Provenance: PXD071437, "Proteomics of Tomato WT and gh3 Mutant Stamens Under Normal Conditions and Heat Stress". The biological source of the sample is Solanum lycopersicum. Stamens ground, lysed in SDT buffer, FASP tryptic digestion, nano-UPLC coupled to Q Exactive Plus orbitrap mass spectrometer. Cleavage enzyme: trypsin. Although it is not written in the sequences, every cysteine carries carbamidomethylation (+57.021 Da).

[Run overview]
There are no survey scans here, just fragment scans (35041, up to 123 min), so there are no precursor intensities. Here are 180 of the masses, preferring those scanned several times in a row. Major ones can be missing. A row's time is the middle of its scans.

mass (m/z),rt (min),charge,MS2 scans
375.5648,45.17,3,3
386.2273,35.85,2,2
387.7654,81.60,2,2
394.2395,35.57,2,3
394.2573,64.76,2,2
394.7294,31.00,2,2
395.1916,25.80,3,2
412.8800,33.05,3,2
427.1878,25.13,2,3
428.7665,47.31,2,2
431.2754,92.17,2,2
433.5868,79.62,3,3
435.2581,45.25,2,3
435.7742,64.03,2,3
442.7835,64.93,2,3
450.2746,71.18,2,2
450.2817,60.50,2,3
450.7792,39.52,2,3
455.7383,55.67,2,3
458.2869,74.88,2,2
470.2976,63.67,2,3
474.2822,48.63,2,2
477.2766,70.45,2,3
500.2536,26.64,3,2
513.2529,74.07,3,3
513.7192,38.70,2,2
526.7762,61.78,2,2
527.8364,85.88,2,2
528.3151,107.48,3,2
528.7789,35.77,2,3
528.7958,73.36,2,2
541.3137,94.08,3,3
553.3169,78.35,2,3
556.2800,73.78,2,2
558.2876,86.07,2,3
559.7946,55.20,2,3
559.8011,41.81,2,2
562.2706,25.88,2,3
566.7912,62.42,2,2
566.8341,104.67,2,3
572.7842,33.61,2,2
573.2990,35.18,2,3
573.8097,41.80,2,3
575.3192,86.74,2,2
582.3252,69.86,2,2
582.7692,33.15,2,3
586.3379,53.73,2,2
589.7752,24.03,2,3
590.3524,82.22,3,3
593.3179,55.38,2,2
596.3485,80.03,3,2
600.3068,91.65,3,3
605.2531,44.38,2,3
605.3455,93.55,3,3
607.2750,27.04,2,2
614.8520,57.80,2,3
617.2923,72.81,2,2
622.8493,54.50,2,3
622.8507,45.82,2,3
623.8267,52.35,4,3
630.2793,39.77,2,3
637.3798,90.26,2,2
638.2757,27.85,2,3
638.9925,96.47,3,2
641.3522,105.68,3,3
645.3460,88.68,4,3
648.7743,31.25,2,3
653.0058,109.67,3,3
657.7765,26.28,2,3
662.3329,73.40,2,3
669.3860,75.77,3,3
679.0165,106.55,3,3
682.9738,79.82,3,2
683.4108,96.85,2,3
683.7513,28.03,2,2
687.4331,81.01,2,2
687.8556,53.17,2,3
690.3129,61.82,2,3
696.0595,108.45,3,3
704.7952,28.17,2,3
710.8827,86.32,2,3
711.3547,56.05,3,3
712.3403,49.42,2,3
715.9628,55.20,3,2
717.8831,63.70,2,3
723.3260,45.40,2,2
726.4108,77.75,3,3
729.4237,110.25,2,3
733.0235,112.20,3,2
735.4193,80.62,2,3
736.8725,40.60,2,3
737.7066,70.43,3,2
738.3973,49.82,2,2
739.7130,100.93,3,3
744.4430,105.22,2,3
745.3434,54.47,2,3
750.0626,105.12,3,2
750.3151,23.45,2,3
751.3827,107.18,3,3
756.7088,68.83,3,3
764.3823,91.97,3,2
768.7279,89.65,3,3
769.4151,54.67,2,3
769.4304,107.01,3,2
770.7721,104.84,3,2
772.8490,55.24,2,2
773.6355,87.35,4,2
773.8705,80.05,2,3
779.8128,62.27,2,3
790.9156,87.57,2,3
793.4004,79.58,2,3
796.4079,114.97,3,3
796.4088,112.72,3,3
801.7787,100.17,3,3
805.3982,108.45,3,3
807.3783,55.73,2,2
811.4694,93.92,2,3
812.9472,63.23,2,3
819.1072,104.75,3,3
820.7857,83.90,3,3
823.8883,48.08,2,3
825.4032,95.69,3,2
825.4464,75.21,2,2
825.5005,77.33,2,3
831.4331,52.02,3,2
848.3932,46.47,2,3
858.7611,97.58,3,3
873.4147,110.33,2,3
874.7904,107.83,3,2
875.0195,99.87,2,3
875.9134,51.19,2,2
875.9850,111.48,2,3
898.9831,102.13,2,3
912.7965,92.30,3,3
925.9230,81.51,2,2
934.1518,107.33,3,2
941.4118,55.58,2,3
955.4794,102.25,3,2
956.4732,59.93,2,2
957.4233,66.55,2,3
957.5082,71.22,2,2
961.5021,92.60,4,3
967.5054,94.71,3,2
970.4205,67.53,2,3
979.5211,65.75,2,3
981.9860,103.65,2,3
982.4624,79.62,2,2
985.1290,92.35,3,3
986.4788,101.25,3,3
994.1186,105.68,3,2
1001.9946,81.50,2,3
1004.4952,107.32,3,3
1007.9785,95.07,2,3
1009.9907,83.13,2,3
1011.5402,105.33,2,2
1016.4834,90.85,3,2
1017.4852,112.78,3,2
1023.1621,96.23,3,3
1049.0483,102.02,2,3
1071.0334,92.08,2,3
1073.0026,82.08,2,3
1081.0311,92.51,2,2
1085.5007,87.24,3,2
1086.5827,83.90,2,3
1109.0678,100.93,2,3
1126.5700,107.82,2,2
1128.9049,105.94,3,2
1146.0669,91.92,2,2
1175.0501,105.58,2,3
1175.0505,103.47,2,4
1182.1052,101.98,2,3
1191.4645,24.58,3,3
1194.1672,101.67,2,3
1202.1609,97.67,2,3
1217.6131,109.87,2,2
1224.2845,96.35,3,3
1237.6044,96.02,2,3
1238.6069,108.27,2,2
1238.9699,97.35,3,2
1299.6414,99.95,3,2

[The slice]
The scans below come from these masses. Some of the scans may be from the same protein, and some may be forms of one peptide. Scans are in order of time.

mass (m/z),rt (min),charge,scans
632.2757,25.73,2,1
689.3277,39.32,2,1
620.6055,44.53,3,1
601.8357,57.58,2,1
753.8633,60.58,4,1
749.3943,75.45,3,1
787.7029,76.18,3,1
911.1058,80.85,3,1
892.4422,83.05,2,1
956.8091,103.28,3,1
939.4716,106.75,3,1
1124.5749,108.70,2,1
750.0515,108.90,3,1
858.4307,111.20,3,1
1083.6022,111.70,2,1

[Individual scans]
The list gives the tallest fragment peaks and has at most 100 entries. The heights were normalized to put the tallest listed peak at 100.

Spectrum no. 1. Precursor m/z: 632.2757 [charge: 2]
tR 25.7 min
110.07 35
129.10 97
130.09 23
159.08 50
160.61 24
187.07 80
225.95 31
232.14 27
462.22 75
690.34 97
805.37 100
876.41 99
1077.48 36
Proposed peptides:
#1 DASNADEVTEGR [0.99]
Marked peaks: y7 805.37 | y8 876.41 | y6 690.34 | b2 187.07 | a2 159.08 | y10 1077.48 | y2 232.14

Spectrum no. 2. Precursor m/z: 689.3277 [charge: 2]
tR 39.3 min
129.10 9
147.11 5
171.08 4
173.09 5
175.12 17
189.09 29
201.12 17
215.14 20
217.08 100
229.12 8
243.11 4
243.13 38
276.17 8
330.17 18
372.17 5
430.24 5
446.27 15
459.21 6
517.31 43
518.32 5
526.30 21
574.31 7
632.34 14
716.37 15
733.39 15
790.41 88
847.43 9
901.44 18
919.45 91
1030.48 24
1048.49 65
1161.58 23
Proposed peptides:
#1 SELEEGTDAGITR [0.99]
Marked peaks: b2 217.08 | y9 919.45 | y8 790.41 | y10 1048.49 | y5 517.31 | int(EL) 243.13 | a2 189.09 | y10-H2O 1030.48 | y11 1161.58 | int(IT) 215.14 | b3 330.17 | y9-H2O 901.44 | y1 175.12 | y7 733.39 | y4 446.27 | y6 632.34 | y2 276.17 | b4 459.21 | int(ELE) 372.17

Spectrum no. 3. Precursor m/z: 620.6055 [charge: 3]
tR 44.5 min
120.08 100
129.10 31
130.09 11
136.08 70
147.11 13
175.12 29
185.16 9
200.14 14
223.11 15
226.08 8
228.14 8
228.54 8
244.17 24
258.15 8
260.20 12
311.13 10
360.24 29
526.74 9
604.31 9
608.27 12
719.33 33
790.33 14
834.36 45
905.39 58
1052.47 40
Proposed peptides:
#1 QNSEVSYFADDEDGKR [0.99]
Marked peaks: F immonium 120.08 | Y immonium 136.08 | y8 905.39 | y7 834.36 | y9 1052.47 | y6 719.33 | y3 360.24 | y1 175.12 | b7-H2O 790.33 | y10^2+ 608.27 | y5 604.31 | y9^2+ 526.74 | b2-NH3 226.08

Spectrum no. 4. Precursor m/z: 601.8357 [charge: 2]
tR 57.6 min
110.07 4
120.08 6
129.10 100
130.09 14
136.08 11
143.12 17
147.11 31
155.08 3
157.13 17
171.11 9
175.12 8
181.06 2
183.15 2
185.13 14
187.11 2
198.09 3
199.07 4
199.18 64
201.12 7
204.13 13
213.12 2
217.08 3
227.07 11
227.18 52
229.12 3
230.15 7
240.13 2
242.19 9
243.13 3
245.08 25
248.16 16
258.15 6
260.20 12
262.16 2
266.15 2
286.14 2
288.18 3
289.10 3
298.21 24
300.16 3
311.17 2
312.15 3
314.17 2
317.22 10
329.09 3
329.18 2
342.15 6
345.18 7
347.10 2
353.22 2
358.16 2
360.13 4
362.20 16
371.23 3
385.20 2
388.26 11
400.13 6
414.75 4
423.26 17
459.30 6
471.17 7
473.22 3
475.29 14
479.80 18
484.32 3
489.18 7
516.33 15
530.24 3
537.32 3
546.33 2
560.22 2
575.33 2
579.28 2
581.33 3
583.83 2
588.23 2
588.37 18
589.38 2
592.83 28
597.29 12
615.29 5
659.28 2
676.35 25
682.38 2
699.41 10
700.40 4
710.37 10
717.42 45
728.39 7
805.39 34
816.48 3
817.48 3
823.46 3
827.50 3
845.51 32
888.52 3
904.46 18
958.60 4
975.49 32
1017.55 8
Proposed peptides:
#1 EDIKELLNTK [0.99]
Marked peaks: y1-H2O 129.10 | y6 717.42 | y7 845.51 | y1 147.11 | prec-H2O^2+ 592.83 | b2 245.08 | y5 588.37 | y8^2+ 479.80 | y7^2+ 423.26 | y2 248.16 | y3 362.20 | y4 475.29 | y1-NH3 130.09 | b5-H2O 597.29 | b2-H2O 227.07 | y6-H2O 699.41 | b6-H2O 710.37 | y3-NH3 345.18 | y2-H2O 230.15 | b6 728.39 | b5 615.29 | y8 958.60 | y6-NH3 700.40 | y7-NH3^2+ 414.75 | int(IKEL) 484.32 | a2 217.08 | y9^2+ 537.32 | y7-H2O 827.50 | b7-H2O 823.46 | int(IKE) 371.23 | b3 358.16 | int(IKE-H2O) 353.22 | int(LNT) 329.18 | int(LNT-H2O) 311.17

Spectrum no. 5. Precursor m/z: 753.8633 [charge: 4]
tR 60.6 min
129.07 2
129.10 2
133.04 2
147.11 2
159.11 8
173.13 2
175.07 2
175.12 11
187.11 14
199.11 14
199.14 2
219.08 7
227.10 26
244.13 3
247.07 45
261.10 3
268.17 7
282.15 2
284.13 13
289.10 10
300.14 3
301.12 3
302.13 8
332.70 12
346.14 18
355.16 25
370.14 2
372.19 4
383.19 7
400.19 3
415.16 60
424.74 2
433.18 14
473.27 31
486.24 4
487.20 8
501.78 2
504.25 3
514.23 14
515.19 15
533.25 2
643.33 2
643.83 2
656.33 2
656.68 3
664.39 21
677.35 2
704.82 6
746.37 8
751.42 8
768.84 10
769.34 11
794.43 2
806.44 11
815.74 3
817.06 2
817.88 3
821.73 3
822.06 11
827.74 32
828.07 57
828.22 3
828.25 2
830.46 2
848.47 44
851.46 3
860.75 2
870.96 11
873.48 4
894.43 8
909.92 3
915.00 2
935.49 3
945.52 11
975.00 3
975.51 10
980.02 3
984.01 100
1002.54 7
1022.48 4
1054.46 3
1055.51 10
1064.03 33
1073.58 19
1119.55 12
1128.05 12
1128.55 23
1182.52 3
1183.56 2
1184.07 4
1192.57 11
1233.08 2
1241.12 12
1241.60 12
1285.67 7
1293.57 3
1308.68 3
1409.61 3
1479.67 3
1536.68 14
Proposed peptides:
#1 MDVSVPEQCPEEGRLPDAGPPSPAAHLR [0.99]
Marked peaks: y19^2+ 984.01 | b4-H2O 415.16 | y23^3+ iso1 828.07 | b2 247.07 | y8 848.47 | y20^2+ 1064.03 | y23^3+ 827.74 | y9^2+ 473.27 | int(PE) 227.10 | int(PEQ) 355.16 | y21^2+ iso1 1128.55 | y6 664.39 | y11 1073.58 | b3 346.14 | int(PEQC) 515.19 | int(PE-CO) 199.11 | b5-H2O 514.23 | int(VS) 187.11 | b4 433.18 | int(PDA) 284.13 | y21-NH3^2+ 1119.55 | y23^2+ 1241.12 | y21^2+ 1128.05 | y6^2+ 332.70 | y16^2+ 806.44 | y22^2+ 1192.57 | y9 945.52 | y1 175.12 | y17^2+ 870.96 | int(QC) 289.10 | y20-NH3^2+ 1055.51 | y19-NH3^2+ 975.51 | y7 751.42 | int(VS-CO) 159.11 | int(DVS) 302.13 | y10 1002.54 | a2 219.08 | y13 1285.67 | y22-NH3^2+ 1184.07 | y19-H2O^2+ 975.00 | int(QC-CO) 261.10 | y18^2+ 935.49 | C(cam) immonium 133.04 | y22-H2O^2+ 1183.56 | int(PPS) 282.15 | y24^3+ 860.75 | y8-H2O 830.46 | int(AG) 129.07 | y8^2+ 424.74 | y10^2+ 501.78 | y13^2+ iso1 643.83 | y13^2+ 643.33

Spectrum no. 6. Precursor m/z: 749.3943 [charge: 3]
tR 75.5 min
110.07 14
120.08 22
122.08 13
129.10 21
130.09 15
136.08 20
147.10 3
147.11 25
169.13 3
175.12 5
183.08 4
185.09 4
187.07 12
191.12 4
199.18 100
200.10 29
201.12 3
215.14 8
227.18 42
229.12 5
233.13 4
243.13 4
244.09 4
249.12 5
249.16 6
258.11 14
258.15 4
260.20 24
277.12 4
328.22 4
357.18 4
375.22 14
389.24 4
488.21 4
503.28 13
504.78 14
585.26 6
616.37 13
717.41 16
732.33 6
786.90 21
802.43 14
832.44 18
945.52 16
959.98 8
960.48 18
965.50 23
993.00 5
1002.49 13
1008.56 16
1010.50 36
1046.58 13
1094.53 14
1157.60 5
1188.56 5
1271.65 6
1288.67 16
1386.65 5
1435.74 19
Proposed peptides:
#1 ILTTSSAHFNQTLDTLQDLK [0.99]
Marked peaks: a2 199.18 | b2 227.18 | y18^2+ 1010.50 | y1 147.11 | y2 260.20 | F immonium 120.08 | y1-H2O 129.10 | y13^2+ 786.90 | y12 1435.74 | y7 832.44 | y11 1288.67 | y6 717.41 | y8 945.52 | y1-NH3 130.09 | H immonium 110.07 | y3 375.22 | y9 1046.58 | y5 616.37 | y4 503.28 | int(LT) 215.14 | y17^2+ 959.98 | y11-NH3 1271.65 | y10-NH3 1157.60 | int(LD) 229.12 | int(QD) 244.09 | int(LQD) 357.18 | b3 328.22 | int(LD-CO) 201.12
Looks chimeric with: ADAFEYADQVLEK [z=2] - b2 187.07 | b3 258.11 | y3 389.24 | y7 802.43 | y8 965.50 | y9 1094.53

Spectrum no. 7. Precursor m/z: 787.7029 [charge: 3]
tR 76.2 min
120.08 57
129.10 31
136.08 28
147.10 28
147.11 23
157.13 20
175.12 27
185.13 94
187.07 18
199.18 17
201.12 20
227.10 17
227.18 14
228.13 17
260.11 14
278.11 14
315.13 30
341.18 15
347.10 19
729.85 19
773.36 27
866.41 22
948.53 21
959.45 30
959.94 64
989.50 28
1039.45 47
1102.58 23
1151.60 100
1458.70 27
Proposed peptides:
#1 IAVCGECICFPEHQICVIR [0.90]
Marked peaks: y9 1151.60 | b2 185.13 | y15^2+ iso1 959.94 | F immonium 120.08 | y16^2+ 1039.45 | y15^2+ 959.45 | y1 175.12 | y11 1458.70 | y13^2+ 866.41 | a2 157.13 | int(CGE) 347.10 | y11^2+ 729.85 | int(GE) 187.07 | int(PE) 227.10 | int(VC) 260.11

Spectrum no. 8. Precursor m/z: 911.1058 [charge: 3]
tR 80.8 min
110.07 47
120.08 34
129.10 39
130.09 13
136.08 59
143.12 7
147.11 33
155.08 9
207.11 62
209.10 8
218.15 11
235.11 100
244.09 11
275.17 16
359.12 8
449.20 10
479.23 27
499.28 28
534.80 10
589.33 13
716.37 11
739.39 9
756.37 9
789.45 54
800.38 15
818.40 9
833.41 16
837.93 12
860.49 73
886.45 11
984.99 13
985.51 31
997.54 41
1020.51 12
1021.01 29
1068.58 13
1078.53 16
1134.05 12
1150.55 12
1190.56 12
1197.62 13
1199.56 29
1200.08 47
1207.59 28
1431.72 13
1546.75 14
Proposed peptides:
#1 YAVDQDAFFKDYAEAHASLSNLGAK [0.99]
Marked peaks: b2 235.11 | y9 860.49 | a2 207.11 | Y immonium 136.08 | y8 789.45 | H immonium 110.07 | y10 997.54 | y1-H2O 129.10 | F immonium 120.08 | y1 147.11 | y22^2+ 1199.56 | y19^2+ iso1 1021.01 | y10^2+ 499.28 | y3 275.17 | y15 1546.75 | y18^2+ 984.99 | y1-NH3 130.09 | y14 1431.72 | y11 1068.58 | y6 589.33 | y12 1197.62 | y19^2+ 1020.51 | y22-H2O^2+ 1190.56 | y16^2+ 837.93 | y2 218.15 | y14^2+ 716.37 | int(DQ) 244.09 | b4 449.20 | y11^2+ 534.80 | int(DQD) 359.12 | int(AH) 209.10

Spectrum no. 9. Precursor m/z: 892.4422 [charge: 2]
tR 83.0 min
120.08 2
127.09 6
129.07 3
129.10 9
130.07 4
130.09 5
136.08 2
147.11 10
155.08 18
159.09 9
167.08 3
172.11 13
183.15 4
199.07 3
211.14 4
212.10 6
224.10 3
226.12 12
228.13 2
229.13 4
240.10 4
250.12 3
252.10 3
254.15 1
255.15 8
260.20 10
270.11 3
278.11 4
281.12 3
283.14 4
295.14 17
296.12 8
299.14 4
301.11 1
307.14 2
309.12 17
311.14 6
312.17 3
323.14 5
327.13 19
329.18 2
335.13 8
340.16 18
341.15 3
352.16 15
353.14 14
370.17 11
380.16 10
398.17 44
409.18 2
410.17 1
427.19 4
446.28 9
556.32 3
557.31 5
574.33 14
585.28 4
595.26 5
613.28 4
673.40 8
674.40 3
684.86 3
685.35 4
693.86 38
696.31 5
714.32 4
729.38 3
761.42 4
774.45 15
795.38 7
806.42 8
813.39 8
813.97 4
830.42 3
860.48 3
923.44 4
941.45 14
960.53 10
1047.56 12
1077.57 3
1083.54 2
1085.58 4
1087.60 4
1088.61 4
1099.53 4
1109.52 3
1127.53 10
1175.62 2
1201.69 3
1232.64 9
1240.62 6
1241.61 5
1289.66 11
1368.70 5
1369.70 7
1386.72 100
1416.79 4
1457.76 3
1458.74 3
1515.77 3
Proposed peptides:
#1 DGPGAPGGQSWTVQWLK [0.99]
Marked peaks: y12 1386.72 | b5 398.17 | y12^2+ 693.86 | b4 327.13 | int(GP) 155.08 | int(PGGQ) 340.16 | b4-H2O 309.12 | y6 774.45 | y4 574.33 | y8 1047.56 | int(PGA) 226.12 | y11 1289.66 | a5 370.17 | y7 960.53 | y1 147.11 | b5-H2O 380.16 | y2 260.20 | y3 446.28 | W immonium 159.09 | y1-H2O 129.10 | y10 1232.64 | y5 673.40 | y15^2+ 806.42 | y12-NH3 1369.70 | int(GPG) 212.10 | int(GP-CO) 127.09 | y12-H2O 1368.70 | y1-NH3 130.09 | y4-NH3 557.31 | int(GPGA) 283.14 | int(PGGQSW) 613.28 | y12-NH3^2+ 685.35 | int(PGGQS) 427.19 | a4 299.14 | y13^2+ 729.38 | b3 270.11 | y4-H2O 556.32 | y13 1457.76 | b3-H2O 252.10 | y12-H2O^2+ 684.86 | int(GA) 129.07 | y9 1175.62 | int(VQ) 228.13 | int(TVQ) 329.18

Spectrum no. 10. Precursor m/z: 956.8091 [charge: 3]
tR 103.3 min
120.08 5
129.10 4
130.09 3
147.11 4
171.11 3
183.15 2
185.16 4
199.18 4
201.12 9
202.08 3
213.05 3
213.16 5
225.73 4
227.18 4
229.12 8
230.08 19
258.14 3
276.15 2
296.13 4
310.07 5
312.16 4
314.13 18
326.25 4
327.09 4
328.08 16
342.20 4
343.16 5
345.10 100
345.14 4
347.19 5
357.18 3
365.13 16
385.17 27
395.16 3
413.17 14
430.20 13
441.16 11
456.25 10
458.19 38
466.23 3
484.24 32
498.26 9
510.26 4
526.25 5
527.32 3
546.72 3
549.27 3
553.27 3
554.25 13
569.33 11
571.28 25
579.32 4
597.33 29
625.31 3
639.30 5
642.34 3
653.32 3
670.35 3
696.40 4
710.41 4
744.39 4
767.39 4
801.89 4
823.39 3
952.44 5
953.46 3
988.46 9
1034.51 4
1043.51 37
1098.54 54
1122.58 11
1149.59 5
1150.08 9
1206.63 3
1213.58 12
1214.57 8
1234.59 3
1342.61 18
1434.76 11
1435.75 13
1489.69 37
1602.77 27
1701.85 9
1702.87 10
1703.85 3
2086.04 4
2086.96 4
Proposed peptides:
#1 DNDLLVLPTDAVLFEDPSFKEYAEK [0.99]
Marked peaks: b3 345.10 | y9 1098.54 | b4 458.19 | y18^2+ 1043.51 | y12 1489.69 | int(PTDAV) 484.24 | int(PTDAVL) 597.33 | int(PTDA) 385.17 | y13 1602.77 | b5 571.28 | b2 230.08 | int(PTD) 314.13 | y11 1342.61 | b3-NH3 328.08 | a4 430.20 | b5-NH3 554.25 | y10 1213.58 | b4-NH3 441.16 | int(NDLL) 456.25 | y20^2+ iso1 1150.08 | y14 1701.85 | int(DL-CO) 201.12 | int(DL) 229.12 | int(LV) 213.16 | y5 639.30 | int(NDL) 343.16 | F immonium 120.08 | y3 347.19 | y20^2+ 1149.59 | int(LV-CO) 185.16 | y1 147.11 | y1-H2O 129.10 | int(LL) 227.18 | y4 510.26 | b3-H2O 327.09 | y6 767.39 | y13^2+ 801.89 | int(LLV) 326.25 | y18 2086.04 | int(LL-CO) 199.18 | y18-H2O^2+ 1034.51 | int(DLL) 342.20 | int(PTD-H2O) 296.13 | int(AV) 171.11 | y1-NH3 130.09 | b2-NH3 213.05 | b6 670.35 | y2-H2O 258.14 | a6 642.34 | b6-NH3 653.32 | b5-H2O 553.27 | a2 202.08 | y2 276.15

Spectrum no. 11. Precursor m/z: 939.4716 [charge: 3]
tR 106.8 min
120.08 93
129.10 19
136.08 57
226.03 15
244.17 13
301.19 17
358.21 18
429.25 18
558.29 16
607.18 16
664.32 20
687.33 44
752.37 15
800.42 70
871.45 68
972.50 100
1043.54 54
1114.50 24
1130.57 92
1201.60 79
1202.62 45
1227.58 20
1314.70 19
Proposed peptides:
#1 DKYSAVTYADLFQLASATAIEEAGGPK [0.99]
Marked peaks: y10 972.50 | F immonium 120.08 | y12 1130.57 | y13 1201.60 | y8 800.42 | y9 871.45 | Y immonium 136.08 | y11 1043.54 | y7 687.33 | b10 1114.50 | b11 1227.58 | b6 664.32 | y1-H2O 129.10 | y14 1314.70 | y5 429.25 | y4 358.21 | y3 301.19 | y6 558.29 | y2 244.17

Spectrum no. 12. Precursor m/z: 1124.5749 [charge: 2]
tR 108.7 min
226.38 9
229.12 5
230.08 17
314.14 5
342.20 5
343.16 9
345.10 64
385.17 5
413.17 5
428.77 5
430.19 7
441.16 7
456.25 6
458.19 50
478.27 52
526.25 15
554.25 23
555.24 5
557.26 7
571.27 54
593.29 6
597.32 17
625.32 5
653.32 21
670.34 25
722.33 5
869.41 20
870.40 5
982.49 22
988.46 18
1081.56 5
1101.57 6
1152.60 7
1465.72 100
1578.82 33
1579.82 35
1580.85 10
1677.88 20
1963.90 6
Against scan 10, this peptide measures about 620.27 Da lighter. Shared peaks include scan 10's b2, b3, b4, b5 and b6. Moved by the same mass: that scan's y9 to 478.27 (y4 here), y11 to 722.33 (y6 here), y12 to 869.41 (y7 here), y13 to 982.49 (y8 here), y14 to 1081.56 (y9 here).
Proposed peptides:
#1 DNDLLVLPTDAVLFEDPSFK [0.98]
Marked peaks: y13 1465.72 | b3 345.10 | b5 571.27 | y4 478.27 | b4 458.19 | y14 iso1 1579.82 | y14 1578.82 | b6 670.34 | b5-NH3 554.25 | y8 982.49 | b6-NH3 653.32 | y15 1677.88 | y7 869.41 | b2 230.08 | int(PTDAVL) 597.32 | int(NDL) 343.16 | b4-NH3 441.16 | y10 1152.60 | a4 430.19 | y5 593.29 | y9 1081.56 | int(DL) 229.12 | int(PTDA) 385.17 | y6 722.33 | int(PTD) 314.14 | int(DLL) 342.20

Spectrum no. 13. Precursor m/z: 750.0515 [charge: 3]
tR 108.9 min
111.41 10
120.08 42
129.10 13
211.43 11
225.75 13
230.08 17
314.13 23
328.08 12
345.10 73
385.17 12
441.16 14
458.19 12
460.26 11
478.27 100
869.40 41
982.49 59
Same neutral mass as scan 12, at another charge and at about the same time. The peaks in common include that scan's b2, b3, b4, y4, y7 and y8.
Proposed peptides:
#1 DNDLLVLPTDAVLFEDPSFK [0.90]
Marked peaks: y4 478.27 | b3 345.10 | y8 982.49 | F immonium 120.08 | y7 869.40 | int(PTD) 314.13 | b2 230.08 | y1-H2O 129.10 | b4 458.19 | int(PTDA) 385.17 | b3-NH3 328.08 | y4-H2O 460.26

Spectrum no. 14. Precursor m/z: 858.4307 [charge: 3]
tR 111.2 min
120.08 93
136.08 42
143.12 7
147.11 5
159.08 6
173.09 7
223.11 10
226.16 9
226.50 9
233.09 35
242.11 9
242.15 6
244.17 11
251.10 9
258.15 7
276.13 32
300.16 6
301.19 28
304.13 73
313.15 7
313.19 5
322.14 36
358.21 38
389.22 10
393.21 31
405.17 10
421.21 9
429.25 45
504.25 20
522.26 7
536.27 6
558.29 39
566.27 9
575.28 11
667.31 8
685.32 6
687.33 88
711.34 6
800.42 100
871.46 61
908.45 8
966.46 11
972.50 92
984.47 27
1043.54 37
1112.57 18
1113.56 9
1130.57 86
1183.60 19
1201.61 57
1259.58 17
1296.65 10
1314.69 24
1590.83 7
Compared with scan 11, this peptide measures about 243.12 Da lighter. Recurring here: scan 11's y7, y8, y9, y10, y11, y12, y13 and y14. Shifted by that mass: that scan's b6 to 421.21 (b4 here), b11 to 984.47 (b9 here).
Proposed peptides:
#1 YSAVTYADLFQLASATAIEEAGGPK [0.99]
Marked peaks: y8 800.42 | F immonium 120.08 | y10 972.50 | y7 687.33 | y12 1130.57 | b3-H2O 304.13 | y9 871.46 | y13 1201.61 | y5 429.25 | Y immonium 136.08 | y6 558.29 | y4 358.21 | y11 1043.54 | b3 322.14 | b2-H2O 233.09 | int(FQ) 276.13 | a4 393.21 | y3 301.19 | b9 984.47 | y14 1314.69 | b5-H2O 504.25 | y13-H2O 1183.60 | y2 244.17 | b9-H2O 966.46 | int(LFQ) 389.22 | a2 223.11 | b2 251.10 | y2-H2O 226.16 | b4 421.21 | b6-H2O 667.31 | int(SAV) 258.15 | int(AT) 173.09 | b5 522.26 | b6 685.32 | int(ADL) 300.16 | int(QL) 242.15 | int(SA) 159.08 | int(QLA) 313.19 | y1 147.11

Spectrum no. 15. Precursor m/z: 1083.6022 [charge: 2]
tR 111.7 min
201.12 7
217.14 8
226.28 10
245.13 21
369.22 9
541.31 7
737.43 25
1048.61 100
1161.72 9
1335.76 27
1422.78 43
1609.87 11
Proposed peptides:
#1 SLLPFWSSSLPTLPVTAPPR [0.90]
Marked peaks: y10 1048.61 | y14 1422.78 | y13 1335.76 | y7 737.43 | int(PF) 245.13 | y3 369.22 | y11 1161.72 | int(PF-CO) 217.14 | b2 201.12 | y5 541.31

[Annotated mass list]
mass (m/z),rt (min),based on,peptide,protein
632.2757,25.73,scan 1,DASNADEVTEGR,RING-type domain-containing protein (A0A3Q7ETD7)
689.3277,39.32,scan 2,SELEEGTDAGITR,RING-type domain-containing protein (A0A3Q7ETD7)
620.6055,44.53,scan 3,QNSEVSYFADDEDGKR,RING-type domain-containing protein (A0A3Q7ETD7)
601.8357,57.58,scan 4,EDIKELLNTK,Plant heme peroxidase family profile domain-containing protein (A0A3Q7GX85)
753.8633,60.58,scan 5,MDVSVPEQCPEEGRLPDAGPPSPAAHLR,Plant heme peroxidase family profile domain-containing protein (A0A3Q7GX85)
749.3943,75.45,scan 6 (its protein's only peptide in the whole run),ILTTSSAHFNQTLDTLQDLK,Uncharacterized protein (A0A3Q7EKT5) (rests on one peptide)
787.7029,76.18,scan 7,IAVCGECICFPEHQICVIR,RING-type domain-containing protein (A0A3Q7ETD7)
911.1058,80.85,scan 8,YAVDQDAFFKDYAEAHASLSNLGAK,Plant heme peroxidase family profile domain-containing protein (A0A3Q7GX85)
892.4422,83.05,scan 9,DGPGAPGGQSWTVQWLK,Plant heme peroxidase family profile domain-containing protein (A0A3Q7GX85)
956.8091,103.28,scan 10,DNDLLVLPTDAVLFEDPSFKEYAEK,Plant heme peroxidase family profile domain-containing protein (A0A3Q7GX85)
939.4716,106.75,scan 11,DKYSAVTYADLFQLASATAIEEAGGPK,Plant heme peroxidase family profile domain-containing protein (A0A3Q7GX85)
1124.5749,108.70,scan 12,DNDLLVLPTDAVLFEDPSFK,Plant heme peroxidase family profile domain-containing protein (A0A3Q7GX85)
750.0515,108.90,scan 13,DNDLLVLPTDAVLFEDPSFK,Plant heme peroxidase family profile domain-containing protein (A0A3Q7GX85)
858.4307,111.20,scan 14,YSAVTYADLFQLASATAIEEAGGPK,Plant heme peroxidase family profile domain-containing protein (A0A3Q7GX85)
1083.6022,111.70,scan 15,SLLPFWSSSLPTLPVTAPPR,RING-type domain-containing protein (A0A3Q7ETD7)

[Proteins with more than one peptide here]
- Scans 1, 2, 3, 7 and 15: 5 peptides of RING-type domain-containing protein (LOC101266678, A0A3Q7ETD7). These scans cover residues 19-37, 59-71, 236-251, 267-286 and 288-299 of its 346 residues.
- Scans 4, 5, 8, 9, 10, 11, 12, 13 and 14: 8 peptides of Plant heme peroxidase family profile domain-containing protein (A0A3Q7GX85). These scans cover residues 85-94, 154-180, 188-215, 257-273 and 287-336 of its 345 residues.